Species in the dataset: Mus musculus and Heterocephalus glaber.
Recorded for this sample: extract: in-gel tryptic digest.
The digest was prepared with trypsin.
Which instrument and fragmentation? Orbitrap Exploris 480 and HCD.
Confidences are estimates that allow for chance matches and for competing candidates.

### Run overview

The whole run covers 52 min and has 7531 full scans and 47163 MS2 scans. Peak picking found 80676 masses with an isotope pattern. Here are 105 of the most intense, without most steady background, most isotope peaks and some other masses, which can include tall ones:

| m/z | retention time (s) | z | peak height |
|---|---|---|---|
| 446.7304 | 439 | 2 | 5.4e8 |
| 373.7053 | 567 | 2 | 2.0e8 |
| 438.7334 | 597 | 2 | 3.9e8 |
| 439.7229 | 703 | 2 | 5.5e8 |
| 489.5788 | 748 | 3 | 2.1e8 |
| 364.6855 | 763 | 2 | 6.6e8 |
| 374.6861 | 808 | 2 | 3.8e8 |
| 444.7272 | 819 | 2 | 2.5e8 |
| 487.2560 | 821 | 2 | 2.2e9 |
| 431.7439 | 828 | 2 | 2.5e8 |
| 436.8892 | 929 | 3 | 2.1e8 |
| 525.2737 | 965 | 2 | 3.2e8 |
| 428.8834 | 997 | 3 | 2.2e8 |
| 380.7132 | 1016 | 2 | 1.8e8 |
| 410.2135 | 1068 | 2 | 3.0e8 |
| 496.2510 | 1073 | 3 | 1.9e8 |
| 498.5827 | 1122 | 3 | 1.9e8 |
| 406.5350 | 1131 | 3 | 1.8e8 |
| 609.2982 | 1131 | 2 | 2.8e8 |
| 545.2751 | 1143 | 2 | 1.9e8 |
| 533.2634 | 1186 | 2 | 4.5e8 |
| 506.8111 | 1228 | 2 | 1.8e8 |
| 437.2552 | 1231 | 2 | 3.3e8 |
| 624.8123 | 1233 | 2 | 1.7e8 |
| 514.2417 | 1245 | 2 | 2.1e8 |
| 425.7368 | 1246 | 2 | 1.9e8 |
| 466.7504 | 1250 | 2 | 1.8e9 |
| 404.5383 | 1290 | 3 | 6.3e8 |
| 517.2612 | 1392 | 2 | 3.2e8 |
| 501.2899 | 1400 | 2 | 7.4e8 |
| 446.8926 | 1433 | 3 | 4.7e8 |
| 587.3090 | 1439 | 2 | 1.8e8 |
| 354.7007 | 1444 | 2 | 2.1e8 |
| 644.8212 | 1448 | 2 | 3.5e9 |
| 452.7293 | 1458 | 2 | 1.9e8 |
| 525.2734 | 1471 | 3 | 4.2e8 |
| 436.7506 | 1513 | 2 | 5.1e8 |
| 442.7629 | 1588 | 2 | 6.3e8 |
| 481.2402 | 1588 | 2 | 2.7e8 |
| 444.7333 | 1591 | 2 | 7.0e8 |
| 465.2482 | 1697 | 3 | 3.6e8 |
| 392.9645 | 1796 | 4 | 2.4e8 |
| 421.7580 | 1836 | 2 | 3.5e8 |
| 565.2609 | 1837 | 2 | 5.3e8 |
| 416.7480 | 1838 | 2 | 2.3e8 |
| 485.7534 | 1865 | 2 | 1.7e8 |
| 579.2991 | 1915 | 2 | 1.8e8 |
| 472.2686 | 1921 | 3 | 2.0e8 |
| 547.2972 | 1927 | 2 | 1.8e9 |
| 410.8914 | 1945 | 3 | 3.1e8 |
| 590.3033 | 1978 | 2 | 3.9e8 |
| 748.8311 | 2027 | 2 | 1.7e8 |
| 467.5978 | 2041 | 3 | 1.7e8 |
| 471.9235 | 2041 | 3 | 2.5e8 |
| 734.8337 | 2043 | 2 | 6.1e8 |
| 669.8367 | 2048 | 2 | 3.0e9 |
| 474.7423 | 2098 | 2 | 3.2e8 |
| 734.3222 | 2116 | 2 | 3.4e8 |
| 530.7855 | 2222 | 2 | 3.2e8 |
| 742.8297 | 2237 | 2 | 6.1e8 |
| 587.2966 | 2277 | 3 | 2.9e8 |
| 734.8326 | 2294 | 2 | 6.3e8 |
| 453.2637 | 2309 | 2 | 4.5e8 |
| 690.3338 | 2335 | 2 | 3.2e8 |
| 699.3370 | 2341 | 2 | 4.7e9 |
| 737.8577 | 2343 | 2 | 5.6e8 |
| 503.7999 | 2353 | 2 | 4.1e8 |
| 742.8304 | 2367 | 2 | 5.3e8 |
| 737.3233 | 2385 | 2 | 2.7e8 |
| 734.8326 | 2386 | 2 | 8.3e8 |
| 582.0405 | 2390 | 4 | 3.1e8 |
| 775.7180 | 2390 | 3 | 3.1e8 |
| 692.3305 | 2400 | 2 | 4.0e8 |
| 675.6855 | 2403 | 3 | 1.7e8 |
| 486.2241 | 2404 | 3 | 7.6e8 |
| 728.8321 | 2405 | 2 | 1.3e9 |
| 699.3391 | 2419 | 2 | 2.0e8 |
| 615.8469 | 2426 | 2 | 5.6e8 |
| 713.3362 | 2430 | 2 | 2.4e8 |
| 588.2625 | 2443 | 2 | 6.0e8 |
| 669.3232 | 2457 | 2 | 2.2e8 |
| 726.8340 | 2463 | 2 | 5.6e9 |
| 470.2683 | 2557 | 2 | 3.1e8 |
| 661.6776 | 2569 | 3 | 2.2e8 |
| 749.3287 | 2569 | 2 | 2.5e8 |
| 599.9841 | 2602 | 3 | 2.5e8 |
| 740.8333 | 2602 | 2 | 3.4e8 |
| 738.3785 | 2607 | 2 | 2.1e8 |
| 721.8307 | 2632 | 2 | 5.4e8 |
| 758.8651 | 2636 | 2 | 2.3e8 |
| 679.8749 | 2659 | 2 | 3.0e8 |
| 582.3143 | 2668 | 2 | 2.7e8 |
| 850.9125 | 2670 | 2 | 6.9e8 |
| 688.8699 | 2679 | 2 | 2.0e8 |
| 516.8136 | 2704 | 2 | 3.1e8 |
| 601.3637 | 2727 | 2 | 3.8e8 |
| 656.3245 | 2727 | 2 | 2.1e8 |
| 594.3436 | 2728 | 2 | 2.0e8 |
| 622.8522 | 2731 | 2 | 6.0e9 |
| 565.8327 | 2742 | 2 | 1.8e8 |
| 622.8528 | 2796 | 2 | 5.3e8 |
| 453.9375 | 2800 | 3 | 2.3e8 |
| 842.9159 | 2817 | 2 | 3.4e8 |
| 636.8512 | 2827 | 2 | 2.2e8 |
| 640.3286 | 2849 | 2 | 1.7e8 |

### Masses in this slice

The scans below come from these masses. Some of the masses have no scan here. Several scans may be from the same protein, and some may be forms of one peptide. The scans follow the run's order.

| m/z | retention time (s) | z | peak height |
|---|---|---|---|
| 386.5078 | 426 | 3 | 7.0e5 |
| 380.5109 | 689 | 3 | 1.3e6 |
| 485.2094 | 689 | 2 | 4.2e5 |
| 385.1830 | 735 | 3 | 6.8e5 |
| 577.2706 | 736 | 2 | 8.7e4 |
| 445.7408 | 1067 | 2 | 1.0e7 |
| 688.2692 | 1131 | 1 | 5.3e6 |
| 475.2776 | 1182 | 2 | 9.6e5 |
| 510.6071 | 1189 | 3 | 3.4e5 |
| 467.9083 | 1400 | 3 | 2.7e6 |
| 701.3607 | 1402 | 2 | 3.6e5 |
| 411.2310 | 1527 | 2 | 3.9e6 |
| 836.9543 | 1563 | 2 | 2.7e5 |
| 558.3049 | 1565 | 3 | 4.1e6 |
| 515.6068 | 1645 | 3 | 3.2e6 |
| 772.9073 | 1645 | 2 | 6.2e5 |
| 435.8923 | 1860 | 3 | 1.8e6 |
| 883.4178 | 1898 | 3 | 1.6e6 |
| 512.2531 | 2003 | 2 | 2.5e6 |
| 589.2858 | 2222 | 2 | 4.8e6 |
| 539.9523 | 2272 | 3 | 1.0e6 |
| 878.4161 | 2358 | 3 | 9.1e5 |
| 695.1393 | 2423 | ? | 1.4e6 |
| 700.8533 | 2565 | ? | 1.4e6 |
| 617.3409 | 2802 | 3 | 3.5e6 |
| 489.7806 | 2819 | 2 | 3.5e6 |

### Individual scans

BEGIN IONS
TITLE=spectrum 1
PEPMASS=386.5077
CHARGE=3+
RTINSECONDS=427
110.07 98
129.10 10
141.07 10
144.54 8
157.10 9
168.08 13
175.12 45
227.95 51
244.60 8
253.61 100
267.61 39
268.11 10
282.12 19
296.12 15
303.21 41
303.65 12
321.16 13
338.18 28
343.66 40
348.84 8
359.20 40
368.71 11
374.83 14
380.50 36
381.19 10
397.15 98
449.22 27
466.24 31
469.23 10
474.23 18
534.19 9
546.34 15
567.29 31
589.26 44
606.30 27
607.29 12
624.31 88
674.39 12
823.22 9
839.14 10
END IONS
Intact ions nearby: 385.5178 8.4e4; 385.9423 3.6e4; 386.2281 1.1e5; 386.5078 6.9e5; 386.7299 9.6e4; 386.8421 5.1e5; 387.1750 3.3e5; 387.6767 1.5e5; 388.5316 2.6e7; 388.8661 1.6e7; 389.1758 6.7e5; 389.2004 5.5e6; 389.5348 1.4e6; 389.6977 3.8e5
Assignment: QGND(-h2o)HGTQYR [strong]
Source protein: Mitochondrial peptide methionine sulfoxide reductase (MSRA, A0A0P6J3R0, Heterocephalus glaber)
Ion assignments: imm. H 110.07; b_2-H2O 168.08; y_1 175.12; b_5 2+ 267.61; b_3-H2O 282.12; b_6 2+ 296.12; y_5-H2O 2+ 303.65; y_2-NH3 321.16; y_2 338.18; parent-H2O 3+ 380.50; y_6 2+ 381.19; b_4 397.15; y_3-NH3 449.22; y_3 466.24; y_4 567.29; y_5-H2O 606.30; y_5-NH3 607.29; y_5 624.31

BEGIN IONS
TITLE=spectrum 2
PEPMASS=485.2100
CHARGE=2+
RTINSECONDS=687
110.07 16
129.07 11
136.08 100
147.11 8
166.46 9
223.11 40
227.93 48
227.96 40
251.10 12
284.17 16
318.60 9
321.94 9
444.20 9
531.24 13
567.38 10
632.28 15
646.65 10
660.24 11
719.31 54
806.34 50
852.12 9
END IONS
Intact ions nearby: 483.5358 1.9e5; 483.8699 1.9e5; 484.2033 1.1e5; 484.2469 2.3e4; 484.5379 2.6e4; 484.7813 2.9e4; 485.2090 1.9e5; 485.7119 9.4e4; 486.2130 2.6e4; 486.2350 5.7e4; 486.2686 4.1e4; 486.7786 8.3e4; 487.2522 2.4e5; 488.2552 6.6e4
Assignment: YSSTSC(cam)HK [very strong]
Source protein: Pro-cathepsin H (CTSH, G5B3N9, Heterocephalus glaber)
Ion assignments: imm. H 110.07; imm. Y 136.08; y_1 147.11; a_2 223.11; b_2 251.10; y_2 284.17; y_3 444.20; y_4 531.24; y_5 632.28; y_6 719.31; y_7 806.34

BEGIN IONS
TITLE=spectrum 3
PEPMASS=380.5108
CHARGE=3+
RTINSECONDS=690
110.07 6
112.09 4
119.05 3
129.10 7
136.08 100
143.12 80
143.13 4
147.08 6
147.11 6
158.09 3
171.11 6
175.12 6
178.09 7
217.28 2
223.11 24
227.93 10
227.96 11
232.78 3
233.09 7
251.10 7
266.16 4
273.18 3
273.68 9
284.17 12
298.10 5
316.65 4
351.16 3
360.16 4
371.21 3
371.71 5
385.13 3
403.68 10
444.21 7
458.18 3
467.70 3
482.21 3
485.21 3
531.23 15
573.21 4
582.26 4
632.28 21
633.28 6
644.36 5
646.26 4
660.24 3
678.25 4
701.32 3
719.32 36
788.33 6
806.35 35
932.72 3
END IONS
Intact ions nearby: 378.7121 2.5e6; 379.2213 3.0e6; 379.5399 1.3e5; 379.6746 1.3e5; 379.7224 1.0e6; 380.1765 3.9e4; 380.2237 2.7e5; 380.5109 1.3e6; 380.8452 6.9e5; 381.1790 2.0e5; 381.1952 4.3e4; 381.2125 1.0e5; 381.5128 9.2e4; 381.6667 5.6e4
Relative to scan 2, this peptide measures about 170.11 Da heavier. The two peak together, so the shorter may have broken off the longer in the ion source. Recurring here: that scan's y_1, y_2, y_3, y_4, y_5, y_6 and y_7.
Assignment: GIYSSTSC(cam)HK [very strong]
Source protein: Pro-cathepsin H (CTSH, G5B3N9, Heterocephalus glaber)
Ion assignments: imm. H 110.07; y_1-H2O 129.10; imm. Y 136.08; a_2 143.12; y_1 147.11; b_2 171.11; internal YS-CO 223.11; internal YS-H2O 233.09; internal YS 251.10; y_2-H2O 266.16; y_2 284.17; internal C(cam)H 298.10; y_5 2+ 316.65; y_6-H2O 2+ 351.16; y_6 2+ 360.16; internal SC(cam)H 385.13; y_7 2+ 403.68; y_3 444.21; y_8 2+ 485.21; y_4 531.23; y_5 632.28; y_6 719.32; y_7-H2O 788.33; y_7 806.35

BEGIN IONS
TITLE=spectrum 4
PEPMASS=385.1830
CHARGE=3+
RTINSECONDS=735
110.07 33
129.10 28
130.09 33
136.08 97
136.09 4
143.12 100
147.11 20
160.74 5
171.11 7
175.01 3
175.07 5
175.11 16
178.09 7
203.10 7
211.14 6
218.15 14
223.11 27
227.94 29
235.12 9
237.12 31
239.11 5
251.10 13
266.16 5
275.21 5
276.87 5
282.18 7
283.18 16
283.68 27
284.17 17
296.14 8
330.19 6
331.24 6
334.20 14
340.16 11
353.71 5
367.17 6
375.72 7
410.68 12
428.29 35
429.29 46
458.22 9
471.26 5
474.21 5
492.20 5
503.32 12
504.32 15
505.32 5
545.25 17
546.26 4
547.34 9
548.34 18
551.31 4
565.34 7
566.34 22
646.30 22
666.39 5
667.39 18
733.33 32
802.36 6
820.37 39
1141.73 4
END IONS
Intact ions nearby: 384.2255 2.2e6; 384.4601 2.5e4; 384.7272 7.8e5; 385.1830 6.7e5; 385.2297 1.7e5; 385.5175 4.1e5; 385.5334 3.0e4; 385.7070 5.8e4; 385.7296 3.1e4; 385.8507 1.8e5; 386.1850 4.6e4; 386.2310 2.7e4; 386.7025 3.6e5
Against scan 3, the neutral mass is about 14.02 Da heavier. Shared peaks include that scan's b_2, y_1 and y_2. Shifted by that mass, divided by the ion's charge: that scan's y_3 to 458.22, y_4 to 545.25, y_5 to 646.30, y_6 to 733.33, y_6 2+ to 367.17.
Assignment: GIYSSTSC(pam)HK [strong]
Source protein: Pro-cathepsin H (CTSH, G5B3N9, Heterocephalus glaber)
Ion assignments: imm. H 110.07; y_1-H2O 129.10; y_1-NH3 130.09; imm. Y 136.08; a_2 143.12; y_1 147.11; b_2 171.11; internal SS 175.07; internal YS-CO 223.11; internal YS 251.10; y_2-H2O 266.16; y_2 284.17; y_6 2+ 367.17; y_7 2+ 410.68; y_3 458.22; y_4 545.25; y_5 646.30; y_6 733.33; y_7-H2O 802.36; y_7 820.37

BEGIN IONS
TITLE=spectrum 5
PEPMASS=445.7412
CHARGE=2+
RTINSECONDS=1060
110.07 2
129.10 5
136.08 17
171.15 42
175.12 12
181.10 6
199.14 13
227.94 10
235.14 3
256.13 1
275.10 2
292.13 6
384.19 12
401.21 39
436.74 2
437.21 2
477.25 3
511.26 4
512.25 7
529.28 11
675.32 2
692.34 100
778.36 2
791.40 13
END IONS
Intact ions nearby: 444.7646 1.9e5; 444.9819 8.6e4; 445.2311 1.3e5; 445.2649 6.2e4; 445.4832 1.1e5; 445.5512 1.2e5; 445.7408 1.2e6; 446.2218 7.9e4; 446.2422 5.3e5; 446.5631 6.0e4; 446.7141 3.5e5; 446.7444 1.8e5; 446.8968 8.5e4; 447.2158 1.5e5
Assignment: VVYQPER [very strong]
Source protein: Mitochondrial peptide methionine sulfoxide reductase (MSRA, A0A0P6J3R0, Heterocephalus glaber)
Ion assignments: imm. Y 136.08; a_2 171.15; y_1 175.12; b_2 199.14; y_4-H2O 2+ 256.13; internal YQ 292.13; y_3-NH3 384.19; y_3 401.21; parent-H2O 2+ 436.74; y_4-H2O 511.26; y_4-NH3 512.25; y_4 529.28; y_5-NH3 675.32; y_5 692.34; y_6 791.40

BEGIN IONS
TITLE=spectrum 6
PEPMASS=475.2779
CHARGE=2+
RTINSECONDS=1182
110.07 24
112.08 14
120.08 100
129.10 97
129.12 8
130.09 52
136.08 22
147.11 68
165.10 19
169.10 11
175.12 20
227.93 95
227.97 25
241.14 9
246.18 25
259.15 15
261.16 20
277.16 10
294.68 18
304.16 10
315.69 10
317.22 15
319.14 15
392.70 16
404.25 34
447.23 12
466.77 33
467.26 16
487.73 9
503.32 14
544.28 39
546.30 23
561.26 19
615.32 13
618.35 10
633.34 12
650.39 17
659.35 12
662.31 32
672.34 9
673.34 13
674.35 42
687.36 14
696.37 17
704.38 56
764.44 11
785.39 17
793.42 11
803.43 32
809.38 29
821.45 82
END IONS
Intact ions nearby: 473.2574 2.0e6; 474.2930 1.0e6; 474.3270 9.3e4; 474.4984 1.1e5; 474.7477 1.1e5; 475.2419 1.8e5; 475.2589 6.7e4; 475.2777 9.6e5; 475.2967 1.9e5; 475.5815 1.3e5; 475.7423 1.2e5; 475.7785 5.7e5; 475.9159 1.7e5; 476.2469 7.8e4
Assignment: KGNFVSAVK [very strong]
Source protein: Pro-cathepsin H (CTSH, G5B3N9, Heterocephalus glaber)
Ion assignments: imm. F 120.08; y_1-H2O 129.10; y_1-NH3 130.09; y_1 147.11; b_2-NH3 169.10; y_2 246.18; y_3 317.22; internal GNF 319.14; y_4 404.25; b_4 447.23; parent-NH3 2+ 466.77; y_5 503.32; b_5 546.30; b_6-H2O 615.32; b_6 633.34; y_6 650.39; b_7-NH3 687.36; b_7 704.38; y_7 764.44; b_8 803.43; y_8 821.45

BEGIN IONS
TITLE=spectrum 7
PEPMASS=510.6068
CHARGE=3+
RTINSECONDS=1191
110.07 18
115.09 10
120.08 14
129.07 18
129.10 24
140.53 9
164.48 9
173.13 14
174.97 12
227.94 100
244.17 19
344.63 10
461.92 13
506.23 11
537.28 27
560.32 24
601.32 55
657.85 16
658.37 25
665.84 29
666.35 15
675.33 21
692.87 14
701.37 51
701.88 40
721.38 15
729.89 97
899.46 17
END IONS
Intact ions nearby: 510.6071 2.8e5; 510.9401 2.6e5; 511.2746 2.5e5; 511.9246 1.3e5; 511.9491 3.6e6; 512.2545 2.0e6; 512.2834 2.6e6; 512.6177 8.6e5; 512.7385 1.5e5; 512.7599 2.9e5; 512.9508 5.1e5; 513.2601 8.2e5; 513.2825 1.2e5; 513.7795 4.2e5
Assignment: AGSLQRELDQERK [very strong]
Source protein: Tropomyosin alpha-1 chain isoform X17 (Tpm1, A0AAX6PPP6, Heterocephalus glaber)
Ion assignments: b_2 129.07; y_1-H2O 129.10; y_4 560.32; y_9 2+ 601.32; y_10 2+ 657.85; y_5 675.33; y_11-NH3 2+ 692.87; y_11 2+ 701.37; y_12-NH3 2+ 721.38; y_12 2+ 729.89; y_7-H2O 899.46

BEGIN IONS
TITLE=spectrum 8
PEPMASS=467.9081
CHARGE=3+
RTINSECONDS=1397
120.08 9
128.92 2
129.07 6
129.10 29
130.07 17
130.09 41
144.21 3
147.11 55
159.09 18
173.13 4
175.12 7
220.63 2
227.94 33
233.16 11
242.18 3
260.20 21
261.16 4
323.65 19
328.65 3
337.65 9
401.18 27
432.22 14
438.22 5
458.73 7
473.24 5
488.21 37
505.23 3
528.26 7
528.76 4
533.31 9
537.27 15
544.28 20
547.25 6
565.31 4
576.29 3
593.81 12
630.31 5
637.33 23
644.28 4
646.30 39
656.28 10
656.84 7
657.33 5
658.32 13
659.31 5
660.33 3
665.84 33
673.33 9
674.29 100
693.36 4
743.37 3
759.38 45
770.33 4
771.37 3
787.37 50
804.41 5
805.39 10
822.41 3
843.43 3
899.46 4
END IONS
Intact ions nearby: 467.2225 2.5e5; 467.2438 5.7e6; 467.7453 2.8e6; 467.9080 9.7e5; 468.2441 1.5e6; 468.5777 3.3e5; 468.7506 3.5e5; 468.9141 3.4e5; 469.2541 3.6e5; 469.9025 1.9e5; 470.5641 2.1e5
Compared with scan 7, this peptide measures about 128.10 Da lighter. The peaks in common include that scan's b_2. Moved by the same mass, divided by the ion's charge: scan 7's y_4 to 432.22 (y_3 here), y_5 to 547.25 (y_4 here), y_9 2+ to 537.27 (y_8 2+ here), y_10 2+ to 593.81 (y_9 2+ here), y_11 2+ to 637.33 (y_10 2+ here).
Assignment: AGSLQRELDQER [very strong]
Source protein: Tropomyosin alpha-1 chain isoform X17 (Tpm1, A0AAX6PPP6, Heterocephalus glaber)
Ion assignments: b_2 129.07; y_1 175.12; y_3 432.22; y_7 2+ 473.24; y_8-H2O 2+ 528.26; y_8-NH3 2+ 528.76; y_8 2+ 537.27; y_4 547.25; y_9 2+ 593.81; y_10 2+ 637.33; y_11-H2O 2+ 656.84; y_11-NH3 2+ 657.33; y_5 660.33; y_11 2+ 665.84; y_6-H2O 771.37

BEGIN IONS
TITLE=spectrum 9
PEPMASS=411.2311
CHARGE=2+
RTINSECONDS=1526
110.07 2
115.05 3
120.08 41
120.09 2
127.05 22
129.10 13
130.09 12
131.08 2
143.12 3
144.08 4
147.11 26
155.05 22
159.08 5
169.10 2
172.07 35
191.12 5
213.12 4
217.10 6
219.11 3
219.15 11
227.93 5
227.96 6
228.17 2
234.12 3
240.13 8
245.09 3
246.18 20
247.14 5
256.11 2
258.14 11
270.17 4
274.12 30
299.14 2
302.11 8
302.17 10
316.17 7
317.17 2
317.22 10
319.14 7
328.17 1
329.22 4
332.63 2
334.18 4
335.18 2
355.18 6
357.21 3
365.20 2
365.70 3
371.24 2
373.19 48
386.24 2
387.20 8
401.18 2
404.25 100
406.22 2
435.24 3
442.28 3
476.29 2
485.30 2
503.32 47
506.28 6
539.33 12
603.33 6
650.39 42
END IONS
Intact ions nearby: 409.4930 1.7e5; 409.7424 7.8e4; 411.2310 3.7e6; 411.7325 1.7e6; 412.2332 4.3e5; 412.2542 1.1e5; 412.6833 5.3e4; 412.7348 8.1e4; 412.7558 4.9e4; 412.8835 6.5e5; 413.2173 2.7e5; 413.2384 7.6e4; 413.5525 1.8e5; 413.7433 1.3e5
Against scan 6, this peptide measures about 128.09 Da lighter. The peaks in common include scan 6's y_1, y_2, y_3, y_4, y_5 and y_6. Moved by the same mass: that scan's b_4 to 319.14 (b_3 here).
Assignment: GNFVSAVK [very strong]
Source protein: Pro-cathepsin H (CTSH, G5B3N9, Heterocephalus glaber)
Ion assignments: imm. F 120.08; y_1-H2O 129.10; y_1-NH3 130.09; internal SA-CO 131.08; a_2 144.08; y_1 147.11; b_2-NH3 155.05; internal SA 159.08; b_2 172.07; internal FV-CO 219.15; y_2-H2O 228.17; internal VSA-H2O 240.13; y_2 246.18; internal FV 247.14; internal VSA 258.14; b_3-NH3 302.11; internal FVS-H2O 316.17; y_3 317.22; b_3 319.14; internal FVS 334.18; internal VSAV 357.21; y_4-H2O 386.24; b_4-NH3 401.18; y_4 404.25; y_5-H2O 485.30; y_5 503.32; y_6 650.39

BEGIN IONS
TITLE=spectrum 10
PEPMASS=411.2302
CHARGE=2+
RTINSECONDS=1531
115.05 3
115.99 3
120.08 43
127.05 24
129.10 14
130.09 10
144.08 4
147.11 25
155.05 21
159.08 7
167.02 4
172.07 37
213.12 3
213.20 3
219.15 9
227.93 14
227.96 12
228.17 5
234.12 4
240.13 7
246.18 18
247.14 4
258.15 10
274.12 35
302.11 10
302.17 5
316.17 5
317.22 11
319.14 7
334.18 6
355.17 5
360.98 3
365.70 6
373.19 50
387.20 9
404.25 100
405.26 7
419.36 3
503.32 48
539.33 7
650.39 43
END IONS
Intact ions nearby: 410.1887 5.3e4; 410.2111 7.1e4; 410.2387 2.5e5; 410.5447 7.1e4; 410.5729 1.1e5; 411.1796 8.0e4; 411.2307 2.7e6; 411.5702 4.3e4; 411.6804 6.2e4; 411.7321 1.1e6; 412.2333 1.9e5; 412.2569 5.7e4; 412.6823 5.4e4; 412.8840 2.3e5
The same precursor as scan 9 and at about the same time. Shared peaks include scan 9's b_2, b_3, y_1, y_2, y_3, y_4, y_5 and y_6.
Assignment: GNFVSAVK [very strong]
Source protein: Pro-cathepsin H (CTSH, G5B3N9, Heterocephalus glaber)
Ion assignments: imm. F 120.08; y_1-H2O 129.10; y_1-NH3 130.09; a_2 144.08; y_1 147.11; b_2-NH3 155.05; internal SA 159.08; b_2 172.07; internal FV-CO 219.15; y_2-H2O 228.17; internal VSA-H2O 240.13; y_2 246.18; internal FV 247.14; internal VSA 258.15; b_3-NH3 302.11; internal FVS-H2O 316.17; y_3 317.22; b_3 319.14; internal FVS 334.18; y_4 404.25; y_5 503.32; y_6 650.39

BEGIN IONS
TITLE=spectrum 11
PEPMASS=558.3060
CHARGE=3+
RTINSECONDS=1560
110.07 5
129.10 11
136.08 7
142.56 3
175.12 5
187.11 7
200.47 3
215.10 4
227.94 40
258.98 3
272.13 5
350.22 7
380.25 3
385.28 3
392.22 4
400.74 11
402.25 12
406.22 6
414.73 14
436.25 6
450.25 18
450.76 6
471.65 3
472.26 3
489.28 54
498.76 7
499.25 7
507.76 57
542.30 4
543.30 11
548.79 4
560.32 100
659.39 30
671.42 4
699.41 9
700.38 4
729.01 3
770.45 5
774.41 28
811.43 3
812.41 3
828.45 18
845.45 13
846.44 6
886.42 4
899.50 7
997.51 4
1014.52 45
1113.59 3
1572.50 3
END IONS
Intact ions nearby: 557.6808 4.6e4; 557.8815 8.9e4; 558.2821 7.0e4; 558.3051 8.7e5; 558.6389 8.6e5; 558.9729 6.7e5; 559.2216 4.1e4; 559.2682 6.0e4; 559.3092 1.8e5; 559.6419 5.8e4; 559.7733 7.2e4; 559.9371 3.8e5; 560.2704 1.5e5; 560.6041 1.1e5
Assignment: KLRETAEADVASLNR [very strong]
Source protein: Tropomyosin alpha-1 chain isoform X17 (Tpm1, A0AAX6PPP6, Heterocephalus glaber)
Ion assignments: y_1 175.12; internal DV-CO 187.11; internal DV 215.10; y_2-NH3 272.13; y_3 402.25; b_7-NH3 2+ 406.22; b_7 2+ 414.73; b_8 2+ 450.25; y_4-NH3 472.26; y_4 489.28; b_9-H2O 2+ 498.76; b_9-NH3 2+ 499.25; b_9 2+ 507.76; y_5-H2O 542.30; b_10-NH3 2+ 548.79; y_5 560.32; y_6 659.39; a_6 671.42; b_6 699.41; y_7 774.41; b_7-NH3 811.43; y_8 845.45; b_8 899.50; b_9 1014.52; b_10 1113.59

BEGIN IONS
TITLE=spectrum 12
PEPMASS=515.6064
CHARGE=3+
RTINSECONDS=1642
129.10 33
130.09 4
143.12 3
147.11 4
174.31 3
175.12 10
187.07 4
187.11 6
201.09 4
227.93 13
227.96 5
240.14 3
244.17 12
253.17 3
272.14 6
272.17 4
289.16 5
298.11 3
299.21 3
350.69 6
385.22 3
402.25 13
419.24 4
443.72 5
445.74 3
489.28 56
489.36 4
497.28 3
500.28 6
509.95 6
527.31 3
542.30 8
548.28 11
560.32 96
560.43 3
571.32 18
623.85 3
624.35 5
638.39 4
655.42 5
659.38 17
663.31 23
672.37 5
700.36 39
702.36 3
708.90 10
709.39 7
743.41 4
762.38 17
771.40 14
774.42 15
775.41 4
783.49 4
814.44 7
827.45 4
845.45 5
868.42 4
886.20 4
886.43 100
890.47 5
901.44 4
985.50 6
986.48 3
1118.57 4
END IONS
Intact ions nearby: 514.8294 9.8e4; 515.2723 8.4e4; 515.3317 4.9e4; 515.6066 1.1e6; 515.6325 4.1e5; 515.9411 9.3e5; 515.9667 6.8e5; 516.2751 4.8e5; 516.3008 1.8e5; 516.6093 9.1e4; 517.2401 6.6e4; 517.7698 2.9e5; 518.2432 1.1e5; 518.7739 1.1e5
Compared with scan 11, the neutral mass is about 128.10 Da lighter. Shared peaks include scan 11's y_1, y_3, y_4, y_5, y_6, y_7 and y_8. Shifted by that mass, divided by the ion's charge: that scan's b_6 to 571.32 (b_5 here), b_7 2+ to 350.69 (b_6 2+ here), b_8 to 771.40 (b_7 here), b_9 to 886.43 (b_8 here), b_9 2+ to 443.72 (b_8 2+ here).
Assignment: LRETAEADVASLNR [very strong]
Source protein: Tropomyosin alpha-1 chain isoform X17 (Tpm1, A0AAX6PPP6, Heterocephalus glaber)
Ion assignments: y_1 175.12; internal AD 187.07; internal AE 201.09; b_2-NH3 253.17; y_2-NH3 272.14; y_2 289.16; b_6 2+ 350.69; y_3-NH3 385.22; y_3 402.25; b_8 2+ 443.72; y_4 489.28; b_4 500.28; y_5-H2O 542.30; y_5 560.32; b_5 571.32; y_6 659.38; a_6 672.37; b_6 700.36; a_7 743.41; b_7 771.40; y_7 774.42; y_8 845.45; b_8-H2O 868.42; b_8 886.43; b_9 985.50

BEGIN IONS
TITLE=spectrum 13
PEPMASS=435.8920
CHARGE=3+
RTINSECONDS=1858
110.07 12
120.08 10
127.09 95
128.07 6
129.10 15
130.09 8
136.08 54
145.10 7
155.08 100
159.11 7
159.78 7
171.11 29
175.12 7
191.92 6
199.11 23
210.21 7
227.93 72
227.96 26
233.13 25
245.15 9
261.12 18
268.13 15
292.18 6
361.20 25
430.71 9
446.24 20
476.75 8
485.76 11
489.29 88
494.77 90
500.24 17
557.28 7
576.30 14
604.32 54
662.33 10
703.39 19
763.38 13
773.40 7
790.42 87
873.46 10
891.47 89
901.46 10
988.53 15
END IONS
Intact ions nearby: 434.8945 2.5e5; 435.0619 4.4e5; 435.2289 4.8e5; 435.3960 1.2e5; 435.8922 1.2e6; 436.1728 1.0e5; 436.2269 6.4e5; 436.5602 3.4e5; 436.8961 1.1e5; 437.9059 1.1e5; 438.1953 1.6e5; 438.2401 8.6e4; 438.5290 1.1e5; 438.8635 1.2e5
Assignment: GPYPTSVDWRK [very strong]
Source protein: Pro-cathepsin H (CTSH, G5B3N9, Heterocephalus glaber)
Ion assignments: a_2 127.09; y_1-H2O 129.10; y_1-NH3 130.09; imm. Y 136.08; b_2 155.08; internal PT-CO 171.11; internal PT 199.11; internal PY-CO 233.13; y_3 2+ 245.15; internal PY 261.12; y_7 2+ 446.24; y_8-H2O 2+ 485.76; y_3 489.29; y_8 2+ 494.77; internal PTSVD 500.24; y_9 2+ 576.30; y_4 604.32; y_5 703.39; y_6-NH3 773.40; y_6 790.42; y_7-H2O 873.46; y_7 891.47; y_8 988.53

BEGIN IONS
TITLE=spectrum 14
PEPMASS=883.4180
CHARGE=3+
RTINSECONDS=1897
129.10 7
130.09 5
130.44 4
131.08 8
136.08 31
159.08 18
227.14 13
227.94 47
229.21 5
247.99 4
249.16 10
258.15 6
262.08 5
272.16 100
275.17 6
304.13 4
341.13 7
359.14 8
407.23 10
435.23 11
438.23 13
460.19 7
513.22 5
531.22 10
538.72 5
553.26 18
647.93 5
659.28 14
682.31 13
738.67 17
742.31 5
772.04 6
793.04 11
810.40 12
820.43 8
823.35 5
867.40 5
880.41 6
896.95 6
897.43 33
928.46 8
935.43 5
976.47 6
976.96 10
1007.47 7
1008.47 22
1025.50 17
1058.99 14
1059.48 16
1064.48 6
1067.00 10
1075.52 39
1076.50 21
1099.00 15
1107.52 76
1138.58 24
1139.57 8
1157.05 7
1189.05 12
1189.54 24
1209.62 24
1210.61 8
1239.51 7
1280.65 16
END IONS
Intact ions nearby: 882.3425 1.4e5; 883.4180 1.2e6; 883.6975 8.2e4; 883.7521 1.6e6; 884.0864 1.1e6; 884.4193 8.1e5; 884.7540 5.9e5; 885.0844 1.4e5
Assignment: SAIYPTC(cam)TAQM(ox)QAALQSKEDYQK [very strong]
Source protein: Mitochondrial peptide methionine sulfoxide reductase (MSRA, A0A0P6J3R0, Heterocephalus glaber)
Ion assignments: y_1-H2O 129.10; y_1-NH3 130.09; a_2 131.08; imm. Y 136.08; b_2 159.08; y_2-NH3 258.15; internal TC(cam) 262.08; b_3 272.16; y_2 275.17; internal PTC(cam)-H2O 341.13; internal PTC(cam) 359.14; a_4 407.23; b_4 435.23; y_3 438.23; internal PTC(cam)T 460.19; internal PTC(cam)TA 531.22; y_4 553.26; internal PTC(cam)TAQ 659.28; y_5 682.31; y_20 3+ 793.04; y_6 810.40; y_7-NH3 880.41; y_7 897.43; y_16 2+ 928.46; y_17-CH4SO 2+ 976.47; y_17-CH4SO 2+ M+1 976.96; y_8-H2O 1007.47; y_17 2+ 1008.47; y_8 1025.50; y_18 2+ 1058.99; y_19-CH4SO 2+ 1075.52; y_19-NH3 2+ 1099.00; y_19 2+ 1107.52; y_9 1138.58; y_20-CH4SO 2+ 1157.05; y_20 2+ 1189.05; y_10 1209.62; y_11 1280.65

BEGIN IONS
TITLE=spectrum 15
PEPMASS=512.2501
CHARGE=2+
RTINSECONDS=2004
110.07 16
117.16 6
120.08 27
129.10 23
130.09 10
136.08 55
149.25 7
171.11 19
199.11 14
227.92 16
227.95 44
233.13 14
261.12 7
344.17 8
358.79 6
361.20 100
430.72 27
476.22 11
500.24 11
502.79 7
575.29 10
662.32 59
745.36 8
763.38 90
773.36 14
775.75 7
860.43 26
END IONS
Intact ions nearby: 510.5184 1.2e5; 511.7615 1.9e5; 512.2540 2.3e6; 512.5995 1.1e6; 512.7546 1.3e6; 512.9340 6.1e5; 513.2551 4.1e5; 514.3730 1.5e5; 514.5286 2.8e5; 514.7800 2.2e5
Assignment: YPTSVDWR [very strong]
Source protein: Pro-cathepsin H (CTSH, G5B3N9, Heterocephalus glaber)
Ion assignments: imm. Y 136.08; internal PT-CO 171.11; internal PT 199.11; a_2 233.13; b_2 261.12; y_2-NH3 344.17; y_2 361.20; y_7 2+ 430.72; y_3 476.22; internal PTSVD 500.24; y_4 575.29; y_5 662.32; y_6-H2O 745.36; y_6 763.38; y_7 860.43

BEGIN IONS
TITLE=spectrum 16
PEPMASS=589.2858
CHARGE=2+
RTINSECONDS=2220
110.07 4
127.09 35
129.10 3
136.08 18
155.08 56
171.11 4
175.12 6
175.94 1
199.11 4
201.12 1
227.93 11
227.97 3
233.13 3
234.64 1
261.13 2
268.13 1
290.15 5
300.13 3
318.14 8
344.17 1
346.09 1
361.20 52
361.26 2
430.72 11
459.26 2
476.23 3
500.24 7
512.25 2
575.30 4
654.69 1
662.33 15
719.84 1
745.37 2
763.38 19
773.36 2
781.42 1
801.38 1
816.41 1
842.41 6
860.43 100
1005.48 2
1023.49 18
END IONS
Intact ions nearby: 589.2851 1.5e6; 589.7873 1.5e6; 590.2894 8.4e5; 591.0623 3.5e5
Relative to scan 13, the neutral mass is about 128.10 Da lighter. Shared peaks include that scan's b_2. Shifted by that mass: that scan's y_3 to 361.20 (y_2 here), y_4 to 476.23 (y_3 here), y_5 to 575.30 (y_4 here), y_6 to 662.33 (y_5 here), y_7 to 763.38 (y_6 here).
Assignment: GPYPTSVDWR [very strong]
Source protein: Pro-cathepsin H (CTSH, G5B3N9, Heterocephalus glaber)
Ion assignments: a_2 127.09; imm. Y 136.08; b_2 155.08; internal PT-CO 171.11; y_1 175.12; internal PT 199.11; internal PY-CO 233.13; internal PY 261.13; a_3 290.15; b_3-H2O 300.13; b_3 318.14; y_2-NH3 344.17; y_2 361.20; y_7 2+ 430.72; y_3 476.23; internal PTSVD 500.24; y_8 2+ 512.25; y_4 575.30; y_5 662.33; y_6-H2O 745.37; y_6 763.38; y_7-H2O 842.41; y_7 860.43; y_8-H2O 1005.48; y_8 1023.49

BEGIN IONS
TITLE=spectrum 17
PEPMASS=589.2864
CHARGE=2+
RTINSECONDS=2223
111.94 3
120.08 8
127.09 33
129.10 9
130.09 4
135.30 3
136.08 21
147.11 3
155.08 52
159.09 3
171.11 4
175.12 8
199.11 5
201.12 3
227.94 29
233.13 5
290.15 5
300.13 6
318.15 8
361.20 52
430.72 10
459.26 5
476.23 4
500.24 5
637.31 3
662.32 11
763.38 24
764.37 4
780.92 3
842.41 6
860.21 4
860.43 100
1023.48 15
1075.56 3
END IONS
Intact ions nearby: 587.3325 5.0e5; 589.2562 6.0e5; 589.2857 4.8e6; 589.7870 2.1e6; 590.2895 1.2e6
The same precursor as scan 16 and at about the same time. Shared peaks include scan 16's y_1, y_2, y_3, y_5, y_6, y_7, y_7 2+ and y_8.
Assignment: GPYPTSVDWR [very strong]
Source protein: Pro-cathepsin H (CTSH, G5B3N9, Heterocephalus glaber)
Ion assignments: a_2 127.09; imm. Y 136.08; b_2 155.08; imm. W 159.09; internal PT-CO 171.11; y_1 175.12; internal PT 199.11; a_3 290.15; b_3-H2O 300.13; b_3 318.15; y_2 361.20; y_7 2+ 430.72; y_3 476.23; internal PTSVD 500.24; y_5 662.32; y_6 763.38; y_7 860.43; y_8 1023.48

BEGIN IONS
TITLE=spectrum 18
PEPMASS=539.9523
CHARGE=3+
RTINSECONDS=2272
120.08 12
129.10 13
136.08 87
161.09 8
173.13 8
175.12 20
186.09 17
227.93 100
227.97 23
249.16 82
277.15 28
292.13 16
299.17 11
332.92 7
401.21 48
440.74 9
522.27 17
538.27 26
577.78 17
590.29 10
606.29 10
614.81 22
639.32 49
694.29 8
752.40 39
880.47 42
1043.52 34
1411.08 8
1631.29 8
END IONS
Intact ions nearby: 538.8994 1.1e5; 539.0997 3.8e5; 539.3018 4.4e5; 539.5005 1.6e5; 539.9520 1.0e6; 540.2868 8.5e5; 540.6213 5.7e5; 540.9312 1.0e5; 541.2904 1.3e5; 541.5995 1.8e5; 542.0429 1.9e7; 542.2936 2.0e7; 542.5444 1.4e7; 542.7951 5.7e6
Assignment: LYLGQYQITHPER [very strong]
Source protein: Mannose-1-phosphate guanylyltransferase regulatory subunit alpha (Gmppa, A0AAX6QHW9, Heterocephalus glaber)
Ion assignments: imm. Y 136.08; y_1 175.12; internal GQ 186.09; a_2 249.16; b_2 277.15; internal QY 292.13; internal LGQ 299.17; y_3 401.21; y_7 2+ 440.74; y_8 2+ 522.27; y_4 538.27; y_9-NH3 2+ 577.78; y_10-NH3 2+ 606.29; y_10 2+ 614.81; y_5 639.32; y_6 752.40; y_7 880.47; y_8 1043.52

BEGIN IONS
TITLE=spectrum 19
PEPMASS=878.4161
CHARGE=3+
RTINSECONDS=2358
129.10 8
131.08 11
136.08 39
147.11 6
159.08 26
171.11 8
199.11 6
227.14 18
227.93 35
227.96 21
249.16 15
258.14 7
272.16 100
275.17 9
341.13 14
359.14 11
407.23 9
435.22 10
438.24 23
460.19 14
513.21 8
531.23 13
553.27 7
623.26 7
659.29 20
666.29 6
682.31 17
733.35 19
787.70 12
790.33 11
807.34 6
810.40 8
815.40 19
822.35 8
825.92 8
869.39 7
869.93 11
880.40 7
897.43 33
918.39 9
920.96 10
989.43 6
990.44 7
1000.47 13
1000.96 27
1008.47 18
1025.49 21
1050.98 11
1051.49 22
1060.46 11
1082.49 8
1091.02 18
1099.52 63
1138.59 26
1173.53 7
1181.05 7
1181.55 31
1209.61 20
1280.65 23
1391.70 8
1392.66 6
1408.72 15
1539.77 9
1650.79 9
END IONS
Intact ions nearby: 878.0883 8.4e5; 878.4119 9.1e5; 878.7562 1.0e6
Assignment: SAIYPTC(cam)TAQMQAALQSKEDYQK with an M+1 precursor [strong]
Source protein: Mitochondrial peptide methionine sulfoxide reductase (MSRA, A0A0P6J3R0, Heterocephalus glaber)
Ion assignments: y_1-H2O 129.10; a_2 131.08; imm. Y 136.08; y_1 147.11; b_2 159.08; internal PT-CO 171.11; internal PT 199.11; y_2-NH3 258.14; b_3 272.16; y_2 275.17; internal PTC(cam)-H2O 341.13; internal PTC(cam) 359.14; a_4 407.23; b_4 435.22; y_3 438.24; internal PTC(cam)T 460.19; internal PTC(cam)TA 531.23; y_4 553.27; internal PTC(cam)TAQ 659.29; y_5 682.31; y_6 810.40; y_15 2+ 869.93; y_7-NH3 880.40; y_7 897.43; y_17 2+ 1000.47; y_8-NH3 1008.47; y_8 1025.49; y_18 2+ 1050.98; y_18 2+ M+1 1051.49; y_19-NH3 2+ 1091.02; y_19 2+ 1099.52; y_9 1138.59; y_20 2+ 1181.05; y_20 2+ M+1 1181.55; y_10 1209.61; y_11 1280.65; y_12-NH3 1391.70; y_12 1408.72; y_13 1539.77; y_14-NH3 1650.79

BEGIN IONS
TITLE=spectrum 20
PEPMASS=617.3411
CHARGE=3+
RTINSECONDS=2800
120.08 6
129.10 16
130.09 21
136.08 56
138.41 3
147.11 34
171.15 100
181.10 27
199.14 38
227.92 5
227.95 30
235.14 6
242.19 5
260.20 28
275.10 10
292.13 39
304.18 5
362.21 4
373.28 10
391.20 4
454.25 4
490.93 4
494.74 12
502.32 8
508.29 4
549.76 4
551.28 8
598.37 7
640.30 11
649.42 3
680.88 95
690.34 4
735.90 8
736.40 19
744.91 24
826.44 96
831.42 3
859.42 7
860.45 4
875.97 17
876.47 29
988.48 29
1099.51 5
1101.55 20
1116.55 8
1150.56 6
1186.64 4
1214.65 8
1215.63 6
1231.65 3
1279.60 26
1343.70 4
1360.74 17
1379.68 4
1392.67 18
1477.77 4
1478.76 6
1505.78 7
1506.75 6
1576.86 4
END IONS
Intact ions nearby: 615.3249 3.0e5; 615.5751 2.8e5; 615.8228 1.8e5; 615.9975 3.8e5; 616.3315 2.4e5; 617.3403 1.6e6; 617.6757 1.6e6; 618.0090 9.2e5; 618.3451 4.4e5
Assignment: VVYQPERISFEELLK [very strong]
Source protein: Mitochondrial peptide methionine sulfoxide reductase (MSRA, A0A0P6J3R0, Heterocephalus glaber)
Ion assignments: imm. F 120.08; y_1-H2O 129.10; y_1-NH3 130.09; imm. Y 136.08; y_1 147.11; a_2 171.15; b_2 199.14; y_2-H2O 242.19; y_2 260.20; internal YQ 292.13; b_3 362.21; y_3 373.28; internal VYQ 391.20; y_4 502.32; y_11 2+ 680.88; y_12-H2O 2+ 735.90; y_12-NH3 2+ 736.40; y_12 2+ 744.91; y_13 2+ 826.44; y_14 2+ 875.97; y_14 2+ M+1 876.47; y_11 1360.74

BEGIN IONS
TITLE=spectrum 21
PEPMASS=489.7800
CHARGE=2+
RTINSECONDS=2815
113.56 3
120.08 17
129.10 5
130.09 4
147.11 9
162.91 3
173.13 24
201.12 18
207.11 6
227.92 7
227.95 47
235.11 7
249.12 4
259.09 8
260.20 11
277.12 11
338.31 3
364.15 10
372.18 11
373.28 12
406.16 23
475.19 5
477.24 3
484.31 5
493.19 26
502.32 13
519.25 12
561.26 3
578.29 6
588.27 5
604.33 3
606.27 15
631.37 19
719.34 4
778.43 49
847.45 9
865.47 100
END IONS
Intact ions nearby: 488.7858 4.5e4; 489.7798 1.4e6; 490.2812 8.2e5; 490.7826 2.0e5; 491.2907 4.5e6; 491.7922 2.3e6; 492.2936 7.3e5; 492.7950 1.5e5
Compared with scan 20, this peptide measures about 871.46 Da lighter. Shared peaks include that scan's y_1, y_2, y_3 and y_4.
Assignment: ISFEELLK [very strong]
Source protein: Mitochondrial peptide methionine sulfoxide reductase (MSRA, A0A0P6J3R0, Heterocephalus glaber)
Ion assignments: imm. F 120.08; y_1-H2O 129.10; y_1-NH3 130.09; y_1 147.11; a_2 173.13; b_2 201.12; internal SF-CO 207.11; internal SF 235.11; internal FE-CO 249.12; internal EE 259.09; y_2 260.20; internal FE 277.12; internal SFE 364.15; internal EEL 372.18; y_3 373.28; internal FEE 406.16; b_4 477.24; y_4-H2O 484.31; internal SFEE 493.19; y_4 502.32; internal FEEL 519.25; b_5-H2O 588.27; b_5 606.27; y_5 631.37; y_6 778.43; y_7-H2O 847.45; y_7 865.47

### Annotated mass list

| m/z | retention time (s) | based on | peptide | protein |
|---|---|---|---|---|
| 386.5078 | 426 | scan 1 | QGND(-h2o)HGTQYR | MSRA |
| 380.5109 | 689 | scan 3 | GIYSSTSC(cam)HK | CTSH |
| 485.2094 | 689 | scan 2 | YSSTSC(cam)HK | CTSH |
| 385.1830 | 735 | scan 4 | GIYSSTSC(pam)HK | CTSH |
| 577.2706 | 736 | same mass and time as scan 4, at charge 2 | GIYSSTSC(pam)HK | CTSH |
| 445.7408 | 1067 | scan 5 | VVYQPER | MSRA |
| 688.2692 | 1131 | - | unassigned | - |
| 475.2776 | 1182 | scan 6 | KGNFVSAVK | CTSH |
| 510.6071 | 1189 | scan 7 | AGSLQRELDQERK | Tpm1 |
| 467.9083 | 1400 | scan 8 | AGSLQRELDQER | Tpm1 |
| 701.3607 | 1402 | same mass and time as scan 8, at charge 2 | AGSLQRELDQER | Tpm1 |
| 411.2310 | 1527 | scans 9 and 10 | GNFVSAVK | CTSH |
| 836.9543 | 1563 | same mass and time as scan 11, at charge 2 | KLRETAEADVASLNR | Tpm1 |
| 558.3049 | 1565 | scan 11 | KLRETAEADVASLNR | Tpm1 |
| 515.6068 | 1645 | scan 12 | LRETAEADVASLNR | Tpm1 |
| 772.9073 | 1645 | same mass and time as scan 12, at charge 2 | LRETAEADVASLNR | Tpm1 |
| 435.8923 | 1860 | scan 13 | GPYPTSVDWRK | CTSH |
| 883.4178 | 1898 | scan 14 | SAIYPTC(cam)TAQM(ox)QAALQSKEDYQK | MSRA |
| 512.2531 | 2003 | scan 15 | YPTSVDWR | CTSH |
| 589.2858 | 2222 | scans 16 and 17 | GPYPTSVDWR | CTSH |
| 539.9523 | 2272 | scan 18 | LYLGQYQITHPER | Gmppa |
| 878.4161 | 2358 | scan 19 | SAIYPTC(cam)TAQMQAALQSKEDYQK with an M+1 precursor | MSRA |
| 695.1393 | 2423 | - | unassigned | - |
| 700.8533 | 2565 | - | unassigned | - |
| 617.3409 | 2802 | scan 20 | VVYQPERISFEELLK | MSRA |
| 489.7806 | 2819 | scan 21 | ISFEELLK | MSRA |

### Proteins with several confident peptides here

- Scans 1, 5, 14, 19, 20 and 21: 5 peptides of Mitochondrial peptide methionine sulfoxide reductase (MSRA, A0A0P6J3R0, Heterocephalus glaber). These scans cover residues 119-133 and 147-179 of its 233 residues.
- Scans 2, 3, 4, 6, 9, 10, 13, 15, 16 and 17: 7 peptides of Pro-cathepsin H (CTSH, G5B3N9, Heterocephalus glaber). These scans cover residues 113-132 and 264-273 of its 334 residues.
- Scans 7, 8, 11 and 12: 4 peptides of Tropomyosin alpha-1 chain isoform X17 (Tpm1, A0AAX6PPP6, Heterocephalus glaber). These scans cover residues 28-54 of its 248 residues.